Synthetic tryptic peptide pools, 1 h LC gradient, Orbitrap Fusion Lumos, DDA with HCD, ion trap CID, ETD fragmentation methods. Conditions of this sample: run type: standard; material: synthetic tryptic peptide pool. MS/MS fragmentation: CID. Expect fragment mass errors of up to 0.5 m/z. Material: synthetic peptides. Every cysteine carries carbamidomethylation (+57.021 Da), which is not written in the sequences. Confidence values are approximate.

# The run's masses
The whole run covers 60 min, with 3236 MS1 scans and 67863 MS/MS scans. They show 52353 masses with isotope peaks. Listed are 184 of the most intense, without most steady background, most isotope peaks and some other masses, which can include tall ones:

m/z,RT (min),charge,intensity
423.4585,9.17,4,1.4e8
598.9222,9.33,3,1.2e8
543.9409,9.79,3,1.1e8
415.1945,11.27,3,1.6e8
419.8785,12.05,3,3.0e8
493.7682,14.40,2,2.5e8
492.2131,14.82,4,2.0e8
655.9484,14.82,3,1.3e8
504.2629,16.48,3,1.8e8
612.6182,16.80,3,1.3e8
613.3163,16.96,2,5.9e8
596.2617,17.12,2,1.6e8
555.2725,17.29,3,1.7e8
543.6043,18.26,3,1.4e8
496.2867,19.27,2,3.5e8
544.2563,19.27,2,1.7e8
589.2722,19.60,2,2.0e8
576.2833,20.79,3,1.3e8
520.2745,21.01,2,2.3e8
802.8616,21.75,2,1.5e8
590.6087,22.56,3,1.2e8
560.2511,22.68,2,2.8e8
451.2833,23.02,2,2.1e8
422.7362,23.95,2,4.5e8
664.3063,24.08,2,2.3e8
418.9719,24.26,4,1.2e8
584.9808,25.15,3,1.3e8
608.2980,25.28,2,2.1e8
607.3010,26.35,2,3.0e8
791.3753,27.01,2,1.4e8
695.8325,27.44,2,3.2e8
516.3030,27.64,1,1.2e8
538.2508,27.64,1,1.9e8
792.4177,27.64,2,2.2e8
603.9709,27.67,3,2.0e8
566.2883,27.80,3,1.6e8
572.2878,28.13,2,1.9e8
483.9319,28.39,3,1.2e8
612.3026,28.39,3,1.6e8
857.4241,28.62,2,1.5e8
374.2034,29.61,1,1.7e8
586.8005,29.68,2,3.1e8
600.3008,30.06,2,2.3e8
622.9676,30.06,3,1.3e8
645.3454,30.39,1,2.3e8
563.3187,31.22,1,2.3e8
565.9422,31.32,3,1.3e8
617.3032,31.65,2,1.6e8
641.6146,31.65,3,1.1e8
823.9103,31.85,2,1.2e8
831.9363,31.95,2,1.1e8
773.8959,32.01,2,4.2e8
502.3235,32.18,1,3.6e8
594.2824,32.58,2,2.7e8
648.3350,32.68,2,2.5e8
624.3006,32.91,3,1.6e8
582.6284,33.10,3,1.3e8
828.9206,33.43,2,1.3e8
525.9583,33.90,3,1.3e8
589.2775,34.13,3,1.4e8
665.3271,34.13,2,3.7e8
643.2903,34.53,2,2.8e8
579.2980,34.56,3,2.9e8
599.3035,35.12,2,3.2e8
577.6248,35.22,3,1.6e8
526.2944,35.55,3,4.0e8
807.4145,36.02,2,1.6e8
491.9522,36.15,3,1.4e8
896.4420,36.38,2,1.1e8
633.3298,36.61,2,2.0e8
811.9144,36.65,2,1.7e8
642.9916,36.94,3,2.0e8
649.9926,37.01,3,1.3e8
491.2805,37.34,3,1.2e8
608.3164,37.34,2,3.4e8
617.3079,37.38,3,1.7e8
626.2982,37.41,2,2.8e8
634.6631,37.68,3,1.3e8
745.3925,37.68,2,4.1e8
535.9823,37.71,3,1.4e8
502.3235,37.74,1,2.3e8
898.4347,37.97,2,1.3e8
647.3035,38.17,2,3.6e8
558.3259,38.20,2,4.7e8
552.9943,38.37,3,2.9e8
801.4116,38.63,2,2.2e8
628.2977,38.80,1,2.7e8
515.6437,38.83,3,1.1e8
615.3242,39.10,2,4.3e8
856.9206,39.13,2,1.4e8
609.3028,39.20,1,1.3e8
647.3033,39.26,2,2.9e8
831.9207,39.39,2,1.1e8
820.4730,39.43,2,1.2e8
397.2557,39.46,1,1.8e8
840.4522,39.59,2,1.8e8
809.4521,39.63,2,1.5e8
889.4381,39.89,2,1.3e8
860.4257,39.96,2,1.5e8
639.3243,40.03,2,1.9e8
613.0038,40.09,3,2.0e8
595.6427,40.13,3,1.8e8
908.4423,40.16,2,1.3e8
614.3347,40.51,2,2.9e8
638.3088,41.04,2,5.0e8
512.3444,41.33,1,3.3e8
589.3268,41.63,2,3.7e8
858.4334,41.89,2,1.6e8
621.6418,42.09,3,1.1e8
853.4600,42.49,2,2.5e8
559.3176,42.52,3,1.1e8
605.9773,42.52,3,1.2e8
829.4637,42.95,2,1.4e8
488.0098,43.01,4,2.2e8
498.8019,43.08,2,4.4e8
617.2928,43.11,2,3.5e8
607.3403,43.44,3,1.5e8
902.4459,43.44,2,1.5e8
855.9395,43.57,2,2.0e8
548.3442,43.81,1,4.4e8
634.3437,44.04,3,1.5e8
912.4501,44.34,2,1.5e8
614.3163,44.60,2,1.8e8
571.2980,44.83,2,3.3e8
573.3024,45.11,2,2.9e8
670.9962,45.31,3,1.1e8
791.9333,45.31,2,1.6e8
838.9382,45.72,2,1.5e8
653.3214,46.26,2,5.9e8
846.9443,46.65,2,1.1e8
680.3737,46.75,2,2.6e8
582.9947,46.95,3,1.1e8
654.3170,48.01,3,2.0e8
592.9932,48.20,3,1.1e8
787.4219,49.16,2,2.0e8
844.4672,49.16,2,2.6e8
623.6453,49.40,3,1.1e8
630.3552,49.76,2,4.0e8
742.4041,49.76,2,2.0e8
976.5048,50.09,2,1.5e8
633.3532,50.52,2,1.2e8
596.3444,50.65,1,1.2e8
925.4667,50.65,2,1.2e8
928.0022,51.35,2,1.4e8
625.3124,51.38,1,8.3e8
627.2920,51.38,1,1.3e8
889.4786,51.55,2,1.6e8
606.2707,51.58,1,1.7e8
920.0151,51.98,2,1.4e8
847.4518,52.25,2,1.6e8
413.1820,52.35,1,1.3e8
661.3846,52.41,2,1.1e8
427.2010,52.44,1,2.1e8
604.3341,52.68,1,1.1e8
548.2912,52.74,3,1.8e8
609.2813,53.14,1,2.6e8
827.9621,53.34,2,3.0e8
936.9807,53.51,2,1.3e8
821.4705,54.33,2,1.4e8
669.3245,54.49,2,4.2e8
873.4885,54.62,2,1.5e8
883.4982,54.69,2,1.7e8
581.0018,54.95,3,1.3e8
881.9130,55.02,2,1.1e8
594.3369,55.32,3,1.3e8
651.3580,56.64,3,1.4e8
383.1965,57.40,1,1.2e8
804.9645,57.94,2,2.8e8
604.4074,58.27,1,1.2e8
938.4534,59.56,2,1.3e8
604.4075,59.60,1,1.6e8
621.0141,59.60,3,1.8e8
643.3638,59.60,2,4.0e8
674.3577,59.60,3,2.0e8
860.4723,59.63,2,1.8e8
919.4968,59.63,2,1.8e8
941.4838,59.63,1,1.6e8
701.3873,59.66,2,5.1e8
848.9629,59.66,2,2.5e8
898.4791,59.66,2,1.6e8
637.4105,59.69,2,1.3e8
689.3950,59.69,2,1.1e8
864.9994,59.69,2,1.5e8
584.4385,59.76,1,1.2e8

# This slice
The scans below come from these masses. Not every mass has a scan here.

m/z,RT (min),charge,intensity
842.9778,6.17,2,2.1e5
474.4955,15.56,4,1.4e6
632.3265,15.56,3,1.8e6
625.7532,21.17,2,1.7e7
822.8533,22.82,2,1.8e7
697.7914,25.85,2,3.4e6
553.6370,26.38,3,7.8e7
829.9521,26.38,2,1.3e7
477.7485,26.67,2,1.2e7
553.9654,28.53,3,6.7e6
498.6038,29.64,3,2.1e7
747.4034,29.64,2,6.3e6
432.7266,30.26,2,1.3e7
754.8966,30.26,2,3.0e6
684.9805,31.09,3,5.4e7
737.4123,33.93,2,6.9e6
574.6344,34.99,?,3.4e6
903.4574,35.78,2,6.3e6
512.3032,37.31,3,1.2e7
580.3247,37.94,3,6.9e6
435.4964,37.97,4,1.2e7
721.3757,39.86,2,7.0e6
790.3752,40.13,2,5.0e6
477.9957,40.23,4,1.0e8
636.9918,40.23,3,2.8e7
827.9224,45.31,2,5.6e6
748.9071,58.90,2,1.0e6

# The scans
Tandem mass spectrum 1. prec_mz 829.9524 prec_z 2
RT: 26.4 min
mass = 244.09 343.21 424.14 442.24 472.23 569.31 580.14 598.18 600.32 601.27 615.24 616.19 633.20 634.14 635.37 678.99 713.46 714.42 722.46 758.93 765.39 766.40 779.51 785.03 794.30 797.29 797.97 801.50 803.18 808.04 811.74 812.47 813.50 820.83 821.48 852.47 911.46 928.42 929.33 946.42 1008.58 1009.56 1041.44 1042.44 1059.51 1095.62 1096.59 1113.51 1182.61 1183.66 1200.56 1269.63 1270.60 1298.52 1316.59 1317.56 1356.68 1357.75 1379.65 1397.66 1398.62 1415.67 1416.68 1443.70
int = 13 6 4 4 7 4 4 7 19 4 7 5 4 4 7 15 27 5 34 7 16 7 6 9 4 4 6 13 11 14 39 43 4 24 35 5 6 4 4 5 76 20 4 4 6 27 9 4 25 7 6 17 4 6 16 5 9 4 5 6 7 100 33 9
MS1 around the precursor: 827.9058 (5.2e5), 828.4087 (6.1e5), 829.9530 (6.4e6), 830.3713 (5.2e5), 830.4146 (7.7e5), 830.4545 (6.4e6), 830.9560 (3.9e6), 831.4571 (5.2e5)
Fragment annotation: {"y2": 244.09, "y3": 343.21, "y4": 472.23, "y5": 600.32, "y5 M+1": 601.27, "b7-H2O": 633.20, "y12^2": 635.37, "y13^2": 678.99, "y6": 713.46, "y6 M+1": 714.42, "y14^2": 722.46, "y15^2": 779.51, "y7": 812.47, "y7 M+1": 813.50, "precursor-H2O^2": 820.83, "y8": 911.46, "b10-H2O": 928.42, "b10": 946.42, "y9": 1008.58, "y9 M+1": 1009.56, "b11-H2O": 1041.44, "b11": 1059.51, "y10": 1095.62, "y10 M+1": 1096.59, "y11": 1182.61, "y11 M+1": 1183.66, "y12": 1269.63, "y12 M+1": 1270.60, "b13-H2O": 1298.52, "b13": 1316.59, "b13 M+1": 1317.56, "y13": 1356.68, "y13 M+1": 1357.75, "b14-H2O": 1397.66, "b14-NH3": 1398.62, "b14": 1415.67, "b14 M+1": 1416.68, "y14": 1443.70}
Sequence: TNSSSSSPVVLKEVPK (0.99)

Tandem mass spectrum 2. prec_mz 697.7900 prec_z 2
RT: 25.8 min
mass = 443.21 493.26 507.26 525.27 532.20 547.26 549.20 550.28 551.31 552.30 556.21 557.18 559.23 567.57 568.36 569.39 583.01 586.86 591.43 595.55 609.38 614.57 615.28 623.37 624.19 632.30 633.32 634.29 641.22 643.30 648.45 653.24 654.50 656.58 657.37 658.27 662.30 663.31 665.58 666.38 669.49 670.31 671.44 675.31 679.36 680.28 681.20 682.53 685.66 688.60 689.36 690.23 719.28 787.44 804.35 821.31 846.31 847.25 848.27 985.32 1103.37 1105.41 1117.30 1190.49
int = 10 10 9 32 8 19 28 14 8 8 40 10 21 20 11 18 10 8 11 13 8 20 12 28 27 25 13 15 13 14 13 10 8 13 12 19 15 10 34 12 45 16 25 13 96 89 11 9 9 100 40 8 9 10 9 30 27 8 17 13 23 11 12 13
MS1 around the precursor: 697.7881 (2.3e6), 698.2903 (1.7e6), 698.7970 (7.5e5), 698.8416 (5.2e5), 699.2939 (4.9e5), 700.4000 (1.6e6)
Fragment annotation: {"y9^2": 493.26, "b4": 547.26, "y5": 549.20, "y5 M+1": 550.28, "precursor-H2O^2": 688.60, "b7": 846.31, "b7 M+1": 847.25, "y8": 848.27, "y9": 985.32, "b9": 1103.37, "b10": 1190.49}
Sequence: FYVHPDSPCSGE (0.99)

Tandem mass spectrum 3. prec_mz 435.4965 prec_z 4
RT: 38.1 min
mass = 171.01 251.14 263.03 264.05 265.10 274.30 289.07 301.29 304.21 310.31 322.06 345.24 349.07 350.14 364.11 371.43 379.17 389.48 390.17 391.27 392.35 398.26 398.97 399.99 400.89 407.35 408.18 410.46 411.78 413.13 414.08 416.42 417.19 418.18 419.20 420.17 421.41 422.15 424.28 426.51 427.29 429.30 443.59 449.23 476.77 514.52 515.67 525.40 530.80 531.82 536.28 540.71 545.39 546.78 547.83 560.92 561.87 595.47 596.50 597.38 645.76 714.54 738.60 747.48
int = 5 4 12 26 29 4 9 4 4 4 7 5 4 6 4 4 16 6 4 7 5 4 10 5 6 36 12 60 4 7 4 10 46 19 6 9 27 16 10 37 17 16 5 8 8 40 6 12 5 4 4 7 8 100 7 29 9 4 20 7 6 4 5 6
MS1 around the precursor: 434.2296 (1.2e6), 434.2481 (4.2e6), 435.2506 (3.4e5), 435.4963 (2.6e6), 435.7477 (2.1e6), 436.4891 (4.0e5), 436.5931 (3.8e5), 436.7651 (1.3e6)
Fragment annotation: {"y4-NH3": 429.30, "b4": 449.23, "y13^3": 476.77, "y14^3": 514.52, "y9^2": 525.40, "y5": 545.39, "y15^3": 546.78, "y10^2": 560.92, "y11^2": 596.50, "y13^2": 714.54, "b14^2": 747.48}
Sequence: TPLHVAAYFGHVSLVK (0.99)

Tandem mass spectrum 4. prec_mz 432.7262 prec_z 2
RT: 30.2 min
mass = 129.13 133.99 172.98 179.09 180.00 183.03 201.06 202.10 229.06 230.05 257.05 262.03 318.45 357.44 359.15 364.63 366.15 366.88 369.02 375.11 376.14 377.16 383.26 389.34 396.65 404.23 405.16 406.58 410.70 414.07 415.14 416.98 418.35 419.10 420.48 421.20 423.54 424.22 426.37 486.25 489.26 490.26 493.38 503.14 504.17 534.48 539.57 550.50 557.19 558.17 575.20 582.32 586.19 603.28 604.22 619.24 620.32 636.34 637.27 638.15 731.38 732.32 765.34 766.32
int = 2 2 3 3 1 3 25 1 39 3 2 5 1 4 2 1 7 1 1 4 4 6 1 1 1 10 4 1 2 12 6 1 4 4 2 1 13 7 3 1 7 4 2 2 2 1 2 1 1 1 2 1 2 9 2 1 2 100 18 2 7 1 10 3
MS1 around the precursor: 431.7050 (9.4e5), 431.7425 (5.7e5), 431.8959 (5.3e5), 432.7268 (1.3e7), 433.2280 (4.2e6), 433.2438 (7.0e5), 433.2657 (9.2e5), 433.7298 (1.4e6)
Fragment annotation: {"y1": 133.99, "a2": 201.06, "b2": 229.06, "y2": 262.03, "y3": 375.11, "b3": 376.14, "precursor-H2O^2": 423.54, "y4": 489.26, "b5-NH3": 586.19, "b5": 603.28, "b5 M+1": 604.22, "y5": 636.34, "y5 M+1": 637.27, "b6": 731.38, "b6 M+1": 732.32, "y6": 765.34, "y6 M+1": 766.32}
Sequence: VEFNLKD (0.99)

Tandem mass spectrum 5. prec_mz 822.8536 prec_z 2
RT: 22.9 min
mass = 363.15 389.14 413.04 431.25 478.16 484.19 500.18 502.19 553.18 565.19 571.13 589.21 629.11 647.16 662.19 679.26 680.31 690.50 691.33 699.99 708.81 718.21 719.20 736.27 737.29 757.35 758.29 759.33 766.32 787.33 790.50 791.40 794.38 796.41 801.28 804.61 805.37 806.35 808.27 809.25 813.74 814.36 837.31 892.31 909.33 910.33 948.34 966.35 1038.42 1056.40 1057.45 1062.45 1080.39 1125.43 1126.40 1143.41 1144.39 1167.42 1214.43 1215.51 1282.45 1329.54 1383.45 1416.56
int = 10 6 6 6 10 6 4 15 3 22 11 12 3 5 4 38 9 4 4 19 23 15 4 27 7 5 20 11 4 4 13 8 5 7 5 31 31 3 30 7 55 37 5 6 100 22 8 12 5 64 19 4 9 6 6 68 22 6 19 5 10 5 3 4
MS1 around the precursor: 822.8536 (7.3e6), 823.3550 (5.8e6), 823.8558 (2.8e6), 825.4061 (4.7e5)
Fragment annotation: {"y3": 363.15, "b4-H2O": 413.04, "b4": 431.25, "y4": 478.16, "b5-H2O": 484.19, "b5": 502.19, "y5": 565.19, "b6-H2O": 571.13, "b6": 589.21, "y6-NH3": 662.19, "y6": 679.26, "y6 M+1": 680.31, "y13^2": 708.81, "b7-H2O": 718.21, "b7-H2O M+1": 719.20, "b7": 736.27, "b7 M+1": 737.29, "y14^2": 766.32, "y7": 808.27, "y7 M+1": 809.25, "precursor-H2O^2": 813.74, "b8": 837.31, "y8-NH3": 892.31, "y8": 909.33, "y8 M+1": 910.33, "b9-H2O": 948.34, "b9": 966.35, "y9-H2O": 1038.42, "y9": 1056.40, "y9 M+1": 1057.45, "b10-H2O": 1062.45, "b10": 1080.39, "y10-H2O": 1125.43, "y10": 1143.41, "y10 M+1": 1144.39, "b11": 1167.42, "y11": 1214.43, "y11 M+1": 1215.51, "b12": 1282.45, "y12": 1329.54, "b13": 1383.45, "y13": 1416.56}
Sequence: LDSDASFTENSDTSR (0.99)

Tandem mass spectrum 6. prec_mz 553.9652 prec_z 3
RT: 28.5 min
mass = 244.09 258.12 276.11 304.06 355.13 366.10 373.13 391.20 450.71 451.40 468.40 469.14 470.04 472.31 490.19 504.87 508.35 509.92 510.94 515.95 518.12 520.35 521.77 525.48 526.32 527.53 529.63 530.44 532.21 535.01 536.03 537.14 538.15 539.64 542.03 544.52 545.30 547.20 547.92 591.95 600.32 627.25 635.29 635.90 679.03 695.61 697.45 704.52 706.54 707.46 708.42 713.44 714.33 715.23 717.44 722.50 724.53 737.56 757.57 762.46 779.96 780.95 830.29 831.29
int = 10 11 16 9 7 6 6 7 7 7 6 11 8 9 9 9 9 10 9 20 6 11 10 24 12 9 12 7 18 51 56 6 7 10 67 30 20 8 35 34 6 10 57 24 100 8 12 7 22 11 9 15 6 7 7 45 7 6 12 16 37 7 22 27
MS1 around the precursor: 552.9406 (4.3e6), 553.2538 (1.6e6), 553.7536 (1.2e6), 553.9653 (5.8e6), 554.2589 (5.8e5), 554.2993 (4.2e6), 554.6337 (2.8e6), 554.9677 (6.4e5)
Relative to scan 1, this peptide measures about 0.98 Da heavier. Shared peaks include that scan's y2, y4, y5, y6, y12^2, y13^2, y14^2 and y15^2.
Fragment annotation: {"y2": 244.09, "a3": 276.11, "b3": 304.06, "b4-H2O": 373.13, "b4": 391.20, "y4": 472.31, "y9^2": 504.87, "b11-H2O^2": 521.77, "b6-H2O": 547.20, "precursor-H2O^3": 547.92, "y11^2": 591.95, "y5": 600.32, "y12^2": 635.29, "y13^2": 679.03, "y6": 713.44, "y6 M+1": 714.33, "y14^2": 722.50, "b15^2": 757.57, "y15^2": 779.96}
Sequence: TN[Deamidated]SSSSSPVVLKEVPK (0.98)

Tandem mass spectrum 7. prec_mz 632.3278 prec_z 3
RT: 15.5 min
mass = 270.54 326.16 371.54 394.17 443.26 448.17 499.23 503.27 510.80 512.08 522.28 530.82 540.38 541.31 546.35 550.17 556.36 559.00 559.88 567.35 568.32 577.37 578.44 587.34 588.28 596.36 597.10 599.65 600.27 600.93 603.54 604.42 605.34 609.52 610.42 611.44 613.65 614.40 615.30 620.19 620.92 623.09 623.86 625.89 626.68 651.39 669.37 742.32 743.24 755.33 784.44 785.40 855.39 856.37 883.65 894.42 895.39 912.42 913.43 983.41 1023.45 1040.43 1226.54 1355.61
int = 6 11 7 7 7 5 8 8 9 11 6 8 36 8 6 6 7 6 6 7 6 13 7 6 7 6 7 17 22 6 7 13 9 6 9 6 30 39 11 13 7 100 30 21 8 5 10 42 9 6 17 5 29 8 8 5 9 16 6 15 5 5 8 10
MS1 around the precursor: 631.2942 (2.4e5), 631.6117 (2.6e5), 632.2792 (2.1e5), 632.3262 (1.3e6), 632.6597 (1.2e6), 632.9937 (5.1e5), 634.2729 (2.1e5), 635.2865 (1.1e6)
Fragment annotation: {"y4": 443.26, "b4": 499.23, "y5-H2O": 522.28, "y5": 540.38, "y5 M+1": 541.31, "b9^2": 556.36, "y10^2": 577.37, "b10^2": 613.65, "y6-H2O": 651.39, "y6": 669.37, "b6": 742.32, "b6 M+1": 743.24, "y7": 784.44, "y7 M+1": 785.40, "b7": 855.39, "b7 M+1": 856.37, "y8-H2O": 894.42, "y8-NH3": 895.39, "y8": 912.42, "y8 M+1": 913.43, "b8": 983.41, "y9-NH3": 1023.45, "y9": 1040.43, "b10": 1226.54, "b11": 1355.61}
Sequence: RVNENELQQDEPPAKK (0.99)

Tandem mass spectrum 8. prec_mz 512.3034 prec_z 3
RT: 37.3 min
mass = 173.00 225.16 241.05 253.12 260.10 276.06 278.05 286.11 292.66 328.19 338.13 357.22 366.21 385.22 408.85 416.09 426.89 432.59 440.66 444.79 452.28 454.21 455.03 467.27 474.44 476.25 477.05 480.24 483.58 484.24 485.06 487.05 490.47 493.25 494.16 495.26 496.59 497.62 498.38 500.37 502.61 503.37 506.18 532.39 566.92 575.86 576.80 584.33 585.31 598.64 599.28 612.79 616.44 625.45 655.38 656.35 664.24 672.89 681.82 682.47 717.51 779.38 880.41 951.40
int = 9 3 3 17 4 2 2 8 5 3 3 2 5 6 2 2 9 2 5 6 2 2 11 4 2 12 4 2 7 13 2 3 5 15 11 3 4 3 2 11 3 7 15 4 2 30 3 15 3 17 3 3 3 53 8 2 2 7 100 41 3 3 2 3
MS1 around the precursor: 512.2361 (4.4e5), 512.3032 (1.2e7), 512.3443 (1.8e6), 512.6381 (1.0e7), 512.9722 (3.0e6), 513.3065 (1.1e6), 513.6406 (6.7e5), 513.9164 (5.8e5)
Fragment annotation: {"b2": 173.00, "y2": 260.10, "b3": 286.11, "b4": 385.22, "b9^2": 440.66, "b5-H2O": 454.21, "y13^3": 455.03, "b10^2": 476.25, "precursor-H2O^3": 506.18, "y10^2": 532.39, "y11^2": 575.86, "y5": 584.33, "y5 M+1": 585.31, "y12^2": 625.45, "y6": 655.38, "y6 M+1": 656.35, "y13^2": 681.82, "y14^2": 717.51, "b9": 880.41, "b10": 951.40}
Sequence: TALVSAHSLAPLNLK (0.99)

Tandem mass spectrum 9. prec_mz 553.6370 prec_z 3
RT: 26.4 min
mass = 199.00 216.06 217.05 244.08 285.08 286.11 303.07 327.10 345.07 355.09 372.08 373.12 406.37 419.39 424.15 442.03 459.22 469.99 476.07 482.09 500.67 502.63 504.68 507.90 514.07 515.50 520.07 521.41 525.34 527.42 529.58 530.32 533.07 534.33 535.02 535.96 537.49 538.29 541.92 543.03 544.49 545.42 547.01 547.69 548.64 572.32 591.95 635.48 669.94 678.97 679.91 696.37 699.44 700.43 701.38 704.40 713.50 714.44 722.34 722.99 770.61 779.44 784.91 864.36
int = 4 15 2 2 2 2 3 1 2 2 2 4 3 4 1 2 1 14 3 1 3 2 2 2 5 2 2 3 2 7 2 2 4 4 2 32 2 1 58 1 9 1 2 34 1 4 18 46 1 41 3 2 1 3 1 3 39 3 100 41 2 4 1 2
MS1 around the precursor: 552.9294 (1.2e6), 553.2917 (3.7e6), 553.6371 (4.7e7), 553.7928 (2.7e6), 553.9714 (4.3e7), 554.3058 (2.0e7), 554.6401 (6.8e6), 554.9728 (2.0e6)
The same neutral mass as scan 1, at another charge and at about the same time. Shared peaks include scan 1's y6, y12^2, y13^2, y14^2 and y15^2.
Fragment annotation: {"b2-NH3": 199.00, "b2": 216.06, "b3": 303.07, "b4-H2O": 372.08, "b4-NH3": 373.12, "b11^2": 530.32, "precursor-H2O^3": 547.69, "y11^2": 591.95, "y12^2": 635.48, "y13^2": 678.97, "y6-NH3": 696.37, "y6": 713.50, "y6 M+1": 714.44, "y14^2": 722.34, "y15^2": 779.44}
Sequence: TNSSSSSPVVLKEVPK (0.99)

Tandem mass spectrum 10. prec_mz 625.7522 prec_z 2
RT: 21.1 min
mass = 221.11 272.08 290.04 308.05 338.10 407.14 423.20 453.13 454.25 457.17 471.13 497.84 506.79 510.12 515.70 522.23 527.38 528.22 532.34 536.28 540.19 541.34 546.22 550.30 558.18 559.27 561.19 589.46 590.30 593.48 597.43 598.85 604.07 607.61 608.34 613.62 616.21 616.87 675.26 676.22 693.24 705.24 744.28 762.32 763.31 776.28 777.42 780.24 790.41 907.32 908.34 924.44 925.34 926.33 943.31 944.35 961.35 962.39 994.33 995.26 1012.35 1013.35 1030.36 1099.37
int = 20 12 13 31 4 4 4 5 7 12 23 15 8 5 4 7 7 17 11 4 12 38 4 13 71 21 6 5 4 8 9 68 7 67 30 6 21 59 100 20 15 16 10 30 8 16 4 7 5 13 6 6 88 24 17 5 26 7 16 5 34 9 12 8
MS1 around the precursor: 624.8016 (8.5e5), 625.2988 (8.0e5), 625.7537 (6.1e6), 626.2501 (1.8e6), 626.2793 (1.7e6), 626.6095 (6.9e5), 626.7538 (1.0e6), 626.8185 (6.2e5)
Fragment annotation: {"y2": 221.11, "b2-H2O": 272.08, "b2": 290.04, "y3": 308.05, "y4-H2O": 453.13, "b4-H2O": 457.17, "y4": 471.13, "b9^2": 515.70, "b5-H2O": 528.22, "y5-H2O": 540.19, "b5": 546.22, "y5": 558.18, "y5 M+1": 559.27, "y10^2": 561.19, "precursor-H2O^2": 616.87, "b6-H2O": 675.26, "b6": 693.24, "y6": 705.24, "b7-H2O": 762.32, "y7": 776.28, "y7 M+1": 777.42, "b7": 780.24, "b8-H2O": 925.34, "b8": 943.31, "y9": 961.35, "y9 M+1": 962.39, "b9-H2O": 1012.35, "b9": 1030.36, "b10-H2O": 1099.37}
Sequence: ECGKAFSYSSD (0.99)

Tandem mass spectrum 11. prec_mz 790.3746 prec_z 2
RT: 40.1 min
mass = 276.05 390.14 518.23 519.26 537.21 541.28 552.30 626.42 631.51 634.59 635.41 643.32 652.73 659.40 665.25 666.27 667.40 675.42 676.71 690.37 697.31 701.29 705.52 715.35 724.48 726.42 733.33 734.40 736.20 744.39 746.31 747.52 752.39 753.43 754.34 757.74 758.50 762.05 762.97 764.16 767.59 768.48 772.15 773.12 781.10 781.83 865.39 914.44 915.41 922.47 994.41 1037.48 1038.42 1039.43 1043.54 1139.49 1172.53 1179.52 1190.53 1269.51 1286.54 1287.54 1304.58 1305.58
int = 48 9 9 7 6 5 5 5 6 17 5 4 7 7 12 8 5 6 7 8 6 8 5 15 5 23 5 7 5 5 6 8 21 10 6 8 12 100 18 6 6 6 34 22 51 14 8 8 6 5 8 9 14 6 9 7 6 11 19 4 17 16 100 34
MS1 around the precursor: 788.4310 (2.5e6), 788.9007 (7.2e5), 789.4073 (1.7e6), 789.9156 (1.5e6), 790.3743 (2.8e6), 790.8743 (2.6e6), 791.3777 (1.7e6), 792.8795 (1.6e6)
Fragment annotation: {"y2": 276.05, "y3": 390.14, "y4": 537.21, "y5": 665.25, "y12^2": 690.37, "b7-H2O": 697.31, "b13^2": 701.29, "b7": 715.35, "y6-H2O": 734.40, "y6": 752.39, "y6 M+1": 753.43, "precursor-H2O^2": 781.10, "y7": 865.39, "b9": 915.41, "y8": 994.41, "b10": 1043.54, "b11-H2O": 1172.53, "y10": 1179.52, "b11": 1190.53, "b12-H2O": 1286.54, "b12-H2O M+1": 1287.54, "b12": 1304.58, "b12 M+1": 1305.58}
Sequence: EASIGQELSKFNPC (0.99)

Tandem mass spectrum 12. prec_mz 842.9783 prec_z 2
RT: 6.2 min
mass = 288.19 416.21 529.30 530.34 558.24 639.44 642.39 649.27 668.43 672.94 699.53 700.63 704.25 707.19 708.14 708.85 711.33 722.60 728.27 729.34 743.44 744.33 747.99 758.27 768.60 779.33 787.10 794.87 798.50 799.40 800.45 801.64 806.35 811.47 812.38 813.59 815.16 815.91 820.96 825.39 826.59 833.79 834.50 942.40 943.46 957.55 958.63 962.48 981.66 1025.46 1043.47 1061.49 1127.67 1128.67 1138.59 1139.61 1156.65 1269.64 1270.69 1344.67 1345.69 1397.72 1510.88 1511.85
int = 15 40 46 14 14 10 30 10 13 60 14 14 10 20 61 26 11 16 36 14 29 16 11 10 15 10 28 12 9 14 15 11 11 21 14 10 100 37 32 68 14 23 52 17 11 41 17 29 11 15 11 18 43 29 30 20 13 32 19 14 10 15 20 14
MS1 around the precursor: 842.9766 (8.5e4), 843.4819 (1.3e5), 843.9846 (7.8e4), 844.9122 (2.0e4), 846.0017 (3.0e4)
Fragment annotation: {"y2": 288.19, "y3": 416.21, "y4": 529.30, "y4 M+1": 530.34, "b5": 558.24, "y5": 642.39, "b7": 728.27, "b7 M+1": 729.34, "y6": 743.44, "y6 M+1": 744.33, "precursor-H2O^2": 833.79, "b9": 942.40, "b9 M+1": 943.46, "y8": 957.55, "y8 M+1": 958.63, "b10-H2O": 1025.46, "b10": 1043.47, "y10": 1127.67, "y10 M+1": 1128.67, "b11-H2O": 1138.59, "b11-H2O M+1": 1139.61, "b11": 1156.65, "b12": 1269.64, "b12 M+1": 1270.69, "b13": 1397.72, "b14": 1510.88, "b14 M+1": 1511.85}
Sequence: DEEAIGILTTILQLR (0.99)

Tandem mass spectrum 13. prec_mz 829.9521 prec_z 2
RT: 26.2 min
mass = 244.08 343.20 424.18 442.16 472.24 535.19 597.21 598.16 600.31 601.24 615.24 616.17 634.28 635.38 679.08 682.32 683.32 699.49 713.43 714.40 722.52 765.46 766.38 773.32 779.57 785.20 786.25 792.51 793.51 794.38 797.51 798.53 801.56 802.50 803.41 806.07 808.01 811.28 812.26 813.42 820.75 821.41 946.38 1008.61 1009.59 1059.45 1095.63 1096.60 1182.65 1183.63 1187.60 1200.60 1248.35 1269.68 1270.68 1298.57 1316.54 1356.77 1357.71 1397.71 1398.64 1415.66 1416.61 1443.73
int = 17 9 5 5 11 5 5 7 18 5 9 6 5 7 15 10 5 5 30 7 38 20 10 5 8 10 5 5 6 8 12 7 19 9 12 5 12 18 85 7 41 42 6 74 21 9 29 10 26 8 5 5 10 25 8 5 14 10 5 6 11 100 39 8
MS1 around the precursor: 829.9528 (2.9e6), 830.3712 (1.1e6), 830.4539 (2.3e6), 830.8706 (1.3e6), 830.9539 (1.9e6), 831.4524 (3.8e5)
The same neutral mass as scan 9, in a different charge state and at about the same time. The peaks in common include scan 9's y6, y12^2, y13^2, y14^2 and y15^2.
Fragment annotation: {"y2": 244.08, "y3": 343.20, "y4": 472.24, "y5": 600.31, "y5 M+1": 601.24, "b7-NH3": 634.28, "y12^2": 635.38, "y13^2": 679.08, "y6": 713.43, "y6 M+1": 714.40, "y14^2": 722.52, "y15^2": 779.57, "y7-H2O": 794.38, "precursor-H2O^2": 820.75, "b10": 946.38, "y9": 1008.61, "y9 M+1": 1009.59, "b11": 1059.45, "y10": 1095.63, "y10 M+1": 1096.60, "y11": 1182.65, "y11 M+1": 1183.63, "b12": 1187.60, "y12": 1269.68, "y12 M+1": 1270.68, "b13-H2O": 1298.57, "b13": 1316.54, "y13": 1356.77, "y13 M+1": 1357.71, "b14-H2O": 1397.71, "b14-NH3": 1398.64, "b14": 1415.66, "b14 M+1": 1416.61, "y14": 1443.73}
Sequence: TNSSSSSPVVLKEVPK (0.99)

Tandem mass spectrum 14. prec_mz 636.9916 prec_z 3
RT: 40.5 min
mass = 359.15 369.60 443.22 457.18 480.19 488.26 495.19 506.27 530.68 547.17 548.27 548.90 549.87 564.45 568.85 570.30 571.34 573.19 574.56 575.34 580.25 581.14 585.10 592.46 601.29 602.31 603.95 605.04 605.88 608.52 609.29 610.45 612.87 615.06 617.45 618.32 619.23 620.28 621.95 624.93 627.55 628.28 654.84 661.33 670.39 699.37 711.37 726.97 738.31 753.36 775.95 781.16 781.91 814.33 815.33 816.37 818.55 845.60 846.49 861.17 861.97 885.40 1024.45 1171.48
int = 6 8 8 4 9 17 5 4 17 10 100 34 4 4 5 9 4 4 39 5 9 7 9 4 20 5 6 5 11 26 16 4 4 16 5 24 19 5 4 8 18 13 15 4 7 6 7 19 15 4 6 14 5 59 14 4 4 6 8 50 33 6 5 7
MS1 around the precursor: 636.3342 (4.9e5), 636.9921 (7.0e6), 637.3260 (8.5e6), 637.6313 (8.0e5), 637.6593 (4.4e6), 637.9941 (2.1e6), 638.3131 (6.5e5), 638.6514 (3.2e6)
Fragment annotation: {"y3": 359.15, "y6^2": 369.60, "y7^2": 443.22, "b4": 457.18, "y4": 488.26, "y13^3": 530.68, "y9^2": 548.27, "b5": 570.30, "b5 M+1": 571.34, "y14^3": 585.10, "y5": 601.29, "y5 M+1": 602.31, "y10^2": 605.88, "b11^2": 654.84, "y11^2": 670.39, "b6": 699.37, "b12^2": 711.37, "y12^2": 726.97, "y6": 738.31, "b13^2": 775.95, "b7": 814.33, "b7 M+1": 815.33, "y7": 885.40, "b9": 1024.45, "b10": 1171.48}
Sequence: VGYHLEDPLFHLESPR (0.99)

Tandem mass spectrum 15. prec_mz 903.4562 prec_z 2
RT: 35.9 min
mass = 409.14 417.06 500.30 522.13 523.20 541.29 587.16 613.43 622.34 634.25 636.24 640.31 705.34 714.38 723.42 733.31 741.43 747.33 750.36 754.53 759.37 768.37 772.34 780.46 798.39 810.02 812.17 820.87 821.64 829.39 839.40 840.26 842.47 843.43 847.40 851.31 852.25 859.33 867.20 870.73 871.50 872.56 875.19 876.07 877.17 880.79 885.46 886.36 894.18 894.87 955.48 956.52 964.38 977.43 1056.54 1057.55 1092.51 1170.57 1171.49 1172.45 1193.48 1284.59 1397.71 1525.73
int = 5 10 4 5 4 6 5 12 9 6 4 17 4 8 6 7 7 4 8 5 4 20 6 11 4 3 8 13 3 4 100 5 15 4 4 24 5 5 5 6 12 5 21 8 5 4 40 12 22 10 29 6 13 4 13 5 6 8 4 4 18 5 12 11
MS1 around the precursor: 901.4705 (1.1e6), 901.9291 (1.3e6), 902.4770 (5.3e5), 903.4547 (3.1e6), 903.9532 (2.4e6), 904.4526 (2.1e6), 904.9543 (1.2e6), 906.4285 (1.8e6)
Fragment annotation: {"y3": 409.14, "b4": 500.30, "y4": 522.13, "b5": 613.43, "y5": 636.24, "b6": 714.38, "y6-NH3": 733.31, "y6": 750.36, "b14^2": 820.87, "b7": 842.47, "b7 M+1": 843.43, "y7": 851.31, "y7 M+1": 852.25, "precursor-H2O^2": 894.18, "b8": 955.48, "b8 M+1": 956.52, "y8": 964.38, "b9": 1056.54, "b9 M+1": 1057.55, "y9": 1092.51, "b10": 1170.57, "b10 M+1": 1171.49, "y10": 1193.48, "b11": 1284.59, "b12": 1397.71, "b13": 1525.73}
Sequence: LKEEITQLTNNLQDM[Oxidation] (0.90)

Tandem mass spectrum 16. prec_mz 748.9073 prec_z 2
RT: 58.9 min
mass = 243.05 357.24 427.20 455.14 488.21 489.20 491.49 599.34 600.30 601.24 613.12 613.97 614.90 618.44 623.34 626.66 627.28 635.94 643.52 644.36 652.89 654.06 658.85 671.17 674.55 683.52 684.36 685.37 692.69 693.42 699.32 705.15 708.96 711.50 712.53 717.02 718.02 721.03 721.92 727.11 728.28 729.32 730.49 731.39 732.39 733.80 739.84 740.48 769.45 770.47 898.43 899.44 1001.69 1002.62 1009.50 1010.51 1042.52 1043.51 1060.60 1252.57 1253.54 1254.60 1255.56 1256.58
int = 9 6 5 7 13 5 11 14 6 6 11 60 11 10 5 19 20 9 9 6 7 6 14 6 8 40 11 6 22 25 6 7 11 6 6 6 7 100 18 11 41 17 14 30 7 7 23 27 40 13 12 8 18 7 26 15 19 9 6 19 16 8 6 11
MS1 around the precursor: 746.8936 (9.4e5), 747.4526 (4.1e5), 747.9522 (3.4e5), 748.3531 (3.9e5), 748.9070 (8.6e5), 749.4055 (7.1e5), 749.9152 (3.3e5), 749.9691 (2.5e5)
Fragment annotation: {"y3-NH3": 357.24, "a4": 427.20, "b4": 455.14, "y4": 488.21, "y4 M+1": 489.20, "b6": 599.34, "b6 M+1": 600.30, "y5": 601.24, "b7": 728.28, "b7 M+1": 729.32, "precursor-H2O^2": 739.84, "y7": 769.45, "y7 M+1": 770.47, "y8": 898.43, "y8 M+1": 899.44, "b10": 1009.50, "b10 M+1": 1010.51, "y10": 1042.52, "y10 M+1": 1043.51, "b12 or y12": 1252.57}
Sequence: MLPLGSEPALNELL (0.90)

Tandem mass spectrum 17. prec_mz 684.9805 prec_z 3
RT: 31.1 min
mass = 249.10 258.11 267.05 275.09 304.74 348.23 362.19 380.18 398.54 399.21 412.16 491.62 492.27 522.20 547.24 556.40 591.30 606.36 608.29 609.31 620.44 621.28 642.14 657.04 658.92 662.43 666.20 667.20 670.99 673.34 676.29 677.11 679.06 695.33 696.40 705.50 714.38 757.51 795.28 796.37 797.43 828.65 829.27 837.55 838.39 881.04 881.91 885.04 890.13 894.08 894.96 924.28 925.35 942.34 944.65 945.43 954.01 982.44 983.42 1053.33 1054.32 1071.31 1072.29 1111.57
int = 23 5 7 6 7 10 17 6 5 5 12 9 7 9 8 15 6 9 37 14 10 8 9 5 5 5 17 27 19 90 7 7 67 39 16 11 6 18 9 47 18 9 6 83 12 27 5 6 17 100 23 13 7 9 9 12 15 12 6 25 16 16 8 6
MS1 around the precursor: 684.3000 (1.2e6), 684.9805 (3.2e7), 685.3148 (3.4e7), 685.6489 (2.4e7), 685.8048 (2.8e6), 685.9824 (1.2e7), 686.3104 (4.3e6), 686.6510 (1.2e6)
Fragment annotation: {"b2-H2O": 249.10, "y2-NH3": 258.11, "b2": 267.05, "y2": 275.09, "y5^2": 304.74, "y6^2": 348.23, "b3-H2O": 362.19, "b3": 380.18, "y3": 412.16, "y8^2": 491.62, "b4-H2O": 522.20, "y9^2": 556.40, "y5-NH3": 591.30, "y5": 608.29, "y5 M+1": 609.31, "y15^3": 642.14, "b10-H2O^2": 670.99, "precursor-H2O^3": 679.06, "y6": 695.33, "y6 M+1": 696.40, "b11-H2O^2": 714.38, "y12^2": 757.51, "b6-H2O": 795.28, "y7": 796.37, "y7 M+1": 797.43, "y13^2": 837.55, "b14-H2O^2": 881.04, "y14-H2O^2": 885.04, "b14^2": 890.13, "y14^2": 894.08, "b7-H2O": 924.28, "b7-H2O M+1": 925.35, "b7": 942.34, "y8": 982.44, "y8 M+1": 983.42, "b8-H2O": 1053.33, "b8-H2O M+1": 1054.32, "b8": 1071.31, "b8 M+1": 1072.29, "y9": 1111.57}
Sequence: EHICCLEEWTSPVHQK (0.99)

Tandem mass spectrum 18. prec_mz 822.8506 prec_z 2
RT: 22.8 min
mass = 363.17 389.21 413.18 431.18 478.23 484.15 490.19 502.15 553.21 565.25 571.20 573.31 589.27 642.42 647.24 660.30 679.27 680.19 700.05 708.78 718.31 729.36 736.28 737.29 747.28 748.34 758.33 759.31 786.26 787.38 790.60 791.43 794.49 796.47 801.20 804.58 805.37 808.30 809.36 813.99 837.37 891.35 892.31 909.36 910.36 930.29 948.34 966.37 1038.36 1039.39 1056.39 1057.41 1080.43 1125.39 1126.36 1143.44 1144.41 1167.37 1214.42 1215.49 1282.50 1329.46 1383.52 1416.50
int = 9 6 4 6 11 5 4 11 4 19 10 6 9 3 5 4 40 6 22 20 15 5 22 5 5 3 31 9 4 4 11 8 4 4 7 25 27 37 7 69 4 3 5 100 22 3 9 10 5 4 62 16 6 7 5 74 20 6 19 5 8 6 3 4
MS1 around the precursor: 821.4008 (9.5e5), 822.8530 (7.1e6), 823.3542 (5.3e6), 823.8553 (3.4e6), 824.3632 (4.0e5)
The same precursor as scan 5 and at about the same time. Shared peaks include scan 5's y7, y8, y9, y10, y11, y12, y13 and y13^2.
Fragment annotation: {"y3": 363.17, "b4-H2O": 413.18, "b4": 431.18, "y4": 478.23, "b5-H2O": 484.15, "b5": 502.15, "y5": 565.25, "b6-H2O": 571.20, "b6": 589.27, "y6": 679.27, "y6 M+1": 680.19, "y13^2": 708.78, "b7-H2O": 718.31, "b7": 736.28, "b7 M+1": 737.29, "y7": 808.30, "precursor-H2O^2": 813.99, "b8": 837.37, "y8-H2O": 891.35, "y8-NH3": 892.31, "y8": 909.36, "y8 M+1": 910.36, "b9-H2O": 948.34, "b9": 966.37, "y9-H2O": 1038.36, "y9": 1056.39, "y9 M+1": 1057.41, "b10": 1080.43, "y10-H2O": 1125.39, "y10": 1143.44, "y10 M+1": 1144.41, "b11": 1167.37, "y11": 1214.42, "y11 M+1": 1215.49, "b12": 1282.50, "y12": 1329.46, "b13": 1383.52, "y13": 1416.50}
Sequence: LDSDASFTENSDTSR (0.99)

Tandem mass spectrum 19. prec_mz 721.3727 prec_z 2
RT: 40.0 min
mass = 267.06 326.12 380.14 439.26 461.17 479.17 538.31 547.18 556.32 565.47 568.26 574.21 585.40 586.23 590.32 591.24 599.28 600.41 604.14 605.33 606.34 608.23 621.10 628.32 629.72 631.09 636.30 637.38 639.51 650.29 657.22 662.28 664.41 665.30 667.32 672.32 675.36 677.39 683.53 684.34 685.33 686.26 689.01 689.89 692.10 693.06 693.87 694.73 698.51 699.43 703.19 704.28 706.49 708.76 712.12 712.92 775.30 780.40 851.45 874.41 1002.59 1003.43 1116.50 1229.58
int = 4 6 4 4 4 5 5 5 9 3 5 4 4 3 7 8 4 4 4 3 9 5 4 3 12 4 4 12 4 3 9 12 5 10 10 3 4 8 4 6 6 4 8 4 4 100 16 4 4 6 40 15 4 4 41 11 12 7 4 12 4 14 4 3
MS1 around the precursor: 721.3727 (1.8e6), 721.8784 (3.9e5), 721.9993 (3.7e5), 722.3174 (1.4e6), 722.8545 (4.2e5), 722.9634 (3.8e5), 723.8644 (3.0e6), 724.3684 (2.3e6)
Fragment annotation: {"b3": 326.12, "b4": 439.26, "b5": 568.26, "y5-NH3": 574.21, "y5": 591.24, "y11-H2O^2": 606.34, "y6": 662.28, "b6": 667.32, "precursor-H2O^2": 712.12, "y7": 775.30, "b7": 780.40, "b8": 851.45, "y8": 874.41, "y9": 1003.43, "y10": 1116.50, "y11": 1229.58}
Sequence: PDLLEVLAEEGEK (0.99)

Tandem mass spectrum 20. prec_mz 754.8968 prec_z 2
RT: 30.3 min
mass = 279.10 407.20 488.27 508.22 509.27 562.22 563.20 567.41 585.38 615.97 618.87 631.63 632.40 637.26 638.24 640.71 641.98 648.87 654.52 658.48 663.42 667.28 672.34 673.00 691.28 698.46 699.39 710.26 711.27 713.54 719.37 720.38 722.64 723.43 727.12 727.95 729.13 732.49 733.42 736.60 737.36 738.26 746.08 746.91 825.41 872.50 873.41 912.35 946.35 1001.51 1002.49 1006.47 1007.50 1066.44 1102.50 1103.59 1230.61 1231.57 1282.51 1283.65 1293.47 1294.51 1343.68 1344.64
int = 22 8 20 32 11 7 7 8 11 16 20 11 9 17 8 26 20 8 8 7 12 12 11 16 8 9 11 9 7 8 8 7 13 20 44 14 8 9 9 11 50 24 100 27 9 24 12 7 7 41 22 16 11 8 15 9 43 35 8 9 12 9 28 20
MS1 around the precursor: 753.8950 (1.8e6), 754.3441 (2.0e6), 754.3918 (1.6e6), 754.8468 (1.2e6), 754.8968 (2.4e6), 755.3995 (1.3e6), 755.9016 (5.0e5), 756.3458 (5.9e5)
Fragment annotation: {"y2": 279.10, "y3": 407.20, "y4": 508.22, "y4 M+1": 509.27, "b11^2": 615.97, "y5": 637.26, "y5 M+1": 638.24, "y11^2": 641.98, "b12^2": 672.34, "y12^2": 698.46, "precursor-H2O^2": 746.08, "b8": 872.50, "b8 M+1": 873.41, "b9": 1001.51, "b9 M+1": 1002.49, "y9": 1066.44, "b10": 1102.50, "b10 M+1": 1103.59, "b11": 1230.61, "b11 M+1": 1231.57, "y11": 1282.51, "b12": 1343.68, "b12 M+1": 1344.64}
Sequence: IISETSKIETQIM[Oxidation] (0.99)

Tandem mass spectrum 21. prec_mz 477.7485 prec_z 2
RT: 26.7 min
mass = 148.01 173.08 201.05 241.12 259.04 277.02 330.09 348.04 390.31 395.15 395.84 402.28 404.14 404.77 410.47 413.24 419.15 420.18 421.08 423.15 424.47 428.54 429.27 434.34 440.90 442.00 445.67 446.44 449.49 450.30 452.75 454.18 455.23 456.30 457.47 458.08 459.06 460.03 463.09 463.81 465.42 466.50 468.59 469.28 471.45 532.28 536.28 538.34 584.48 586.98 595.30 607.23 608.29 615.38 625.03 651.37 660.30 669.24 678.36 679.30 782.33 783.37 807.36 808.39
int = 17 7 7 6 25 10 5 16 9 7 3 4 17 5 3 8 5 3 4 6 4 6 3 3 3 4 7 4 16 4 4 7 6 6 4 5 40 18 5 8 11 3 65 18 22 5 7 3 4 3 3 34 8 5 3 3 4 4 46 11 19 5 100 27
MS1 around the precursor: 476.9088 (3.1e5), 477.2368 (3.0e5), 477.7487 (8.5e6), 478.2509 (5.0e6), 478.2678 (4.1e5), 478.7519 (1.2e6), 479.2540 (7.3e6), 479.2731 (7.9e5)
Fragment annotation: {"y1": 148.01, "b2": 173.08, "y2-H2O": 259.04, "y2": 277.02, "y3-H2O": 330.09, "y3": 348.04, "b8^2": 404.14, "y4": 419.15, "b4": 423.15, "precursor-H2O^2": 468.59, "y5": 532.28, "b5": 536.28, "b6": 607.23, "b6 M+1": 608.29, "b7-H2O": 660.30, "y6": 669.24, "b7": 678.36, "b7 M+1": 679.30, "y7": 782.33, "y7 M+1": 783.37, "b8": 807.36, "b8 M+1": 808.39}
Sequence: TALHLAAEE (0.99)

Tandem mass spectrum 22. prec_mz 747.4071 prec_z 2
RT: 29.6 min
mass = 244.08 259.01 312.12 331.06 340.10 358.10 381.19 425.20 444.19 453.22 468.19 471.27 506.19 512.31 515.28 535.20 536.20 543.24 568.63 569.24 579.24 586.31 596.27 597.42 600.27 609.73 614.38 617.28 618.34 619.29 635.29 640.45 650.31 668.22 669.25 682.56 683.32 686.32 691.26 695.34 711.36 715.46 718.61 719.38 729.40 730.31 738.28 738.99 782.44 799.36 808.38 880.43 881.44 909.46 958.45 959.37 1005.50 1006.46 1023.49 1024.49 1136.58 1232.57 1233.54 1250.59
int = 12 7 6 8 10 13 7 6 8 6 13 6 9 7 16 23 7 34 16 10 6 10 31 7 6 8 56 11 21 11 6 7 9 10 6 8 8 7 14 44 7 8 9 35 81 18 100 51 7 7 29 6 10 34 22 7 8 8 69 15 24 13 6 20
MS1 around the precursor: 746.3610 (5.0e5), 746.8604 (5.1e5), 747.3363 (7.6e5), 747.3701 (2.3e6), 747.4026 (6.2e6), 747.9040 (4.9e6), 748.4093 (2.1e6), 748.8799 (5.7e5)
Fragment annotation: {"y2": 244.08, "b2": 259.01, "b3-H2O": 340.10, "b3": 358.10, "y3": 381.19, "b4-H2O": 453.22, "y4": 468.19, "b4": 471.27, "y9^2": 512.31, "y10^2": 569.24, "y5-NH3": 579.24, "y5": 596.27, "y5 M+1": 597.42, "y11^2": 618.34, "b6-H2O": 668.22, "b6": 686.32, "y6": 695.34, "precursor-H2O^2": 738.28, "b7-NH3": 782.44, "b7": 799.36, "y7": 808.38, "b8-H2O": 880.43, "b8-NH3": 881.44, "y8": 909.46, "y9-H2O": 1005.50, "y9": 1023.49, "y9 M+1": 1024.49, "y10": 1136.58, "b11-H2O": 1232.57, "b11": 1250.59}
Sequence: EEVINTLVQSHPK (0.90)

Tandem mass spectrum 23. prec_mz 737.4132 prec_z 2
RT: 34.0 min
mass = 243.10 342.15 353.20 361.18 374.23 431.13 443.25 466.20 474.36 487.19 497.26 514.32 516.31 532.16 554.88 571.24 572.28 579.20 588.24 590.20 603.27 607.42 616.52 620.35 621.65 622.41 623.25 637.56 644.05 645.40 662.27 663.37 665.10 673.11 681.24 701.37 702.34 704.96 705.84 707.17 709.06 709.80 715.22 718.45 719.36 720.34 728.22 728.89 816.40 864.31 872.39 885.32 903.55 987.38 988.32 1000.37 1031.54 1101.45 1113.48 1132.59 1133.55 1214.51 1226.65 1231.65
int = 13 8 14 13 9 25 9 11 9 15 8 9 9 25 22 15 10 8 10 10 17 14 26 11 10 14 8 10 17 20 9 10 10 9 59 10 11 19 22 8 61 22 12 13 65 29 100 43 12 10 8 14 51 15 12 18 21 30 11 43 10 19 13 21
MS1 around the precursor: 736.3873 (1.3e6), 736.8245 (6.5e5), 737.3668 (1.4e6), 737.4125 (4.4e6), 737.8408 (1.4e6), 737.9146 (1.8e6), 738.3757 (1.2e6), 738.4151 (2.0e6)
Fragment annotation: {"b2": 243.10, "b3": 342.15, "y3": 361.18, "b4": 443.25, "y4": 474.36, "y9^2": 516.31, "b5": 571.24, "y5": 603.27, "y11^2": 616.52, "y12^2": 681.24, "y6": 702.34, "precursor-H2O^2": 728.22, "y7": 816.40, "y8": 903.55, "b9": 1000.37, "y9": 1031.54, "b10": 1113.48, "y10": 1132.59, "y10 M+1": 1133.55, "b11": 1226.65, "y11": 1231.65}
Sequence: LEVTQSNVEIITK (0.99)

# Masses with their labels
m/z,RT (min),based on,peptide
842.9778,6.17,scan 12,DEEAIGILTTILQLR
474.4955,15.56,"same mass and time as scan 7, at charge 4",RVNENELQQDEPPAKK
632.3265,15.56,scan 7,RVNENELQQDEPPAKK
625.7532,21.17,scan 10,ECGKAFSYSSD
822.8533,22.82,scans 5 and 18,LDSDASFTENSDTSR
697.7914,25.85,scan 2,FYVHPDSPCSGE
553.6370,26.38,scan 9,TNSSSSSPVVLKEVPK
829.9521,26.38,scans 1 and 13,TNSSSSSPVVLKEVPK
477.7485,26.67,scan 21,TALHLAAEE
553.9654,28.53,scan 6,TN[Deamidated]SSSSSPVVLKEVPK
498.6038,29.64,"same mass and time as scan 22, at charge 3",EEVINTLVQSHPK
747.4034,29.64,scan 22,EEVINTLVQSHPK
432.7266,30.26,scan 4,VEFNLKD
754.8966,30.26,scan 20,IISETSKIETQIM[Oxidation]
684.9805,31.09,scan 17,EHICCLEEWTSPVHQK
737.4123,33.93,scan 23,LEVTQSNVEIITK
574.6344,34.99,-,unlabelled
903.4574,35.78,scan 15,LKEEITQLTNNLQDM[Oxidation]
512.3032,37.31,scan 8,TALVSAHSLAPLNLK
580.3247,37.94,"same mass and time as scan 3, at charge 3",TPLHVAAYFGHVSLVK
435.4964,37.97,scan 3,TPLHVAAYFGHVSLVK
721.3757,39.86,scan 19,PDLLEVLAEEGEK
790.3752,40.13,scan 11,EASIGQELSKFNPC
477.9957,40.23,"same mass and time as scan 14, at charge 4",VGYHLEDPLFHLESPR
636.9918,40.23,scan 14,VGYHLEDPLFHLESPR
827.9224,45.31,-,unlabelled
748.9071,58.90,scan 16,MLPLGSEPALNELL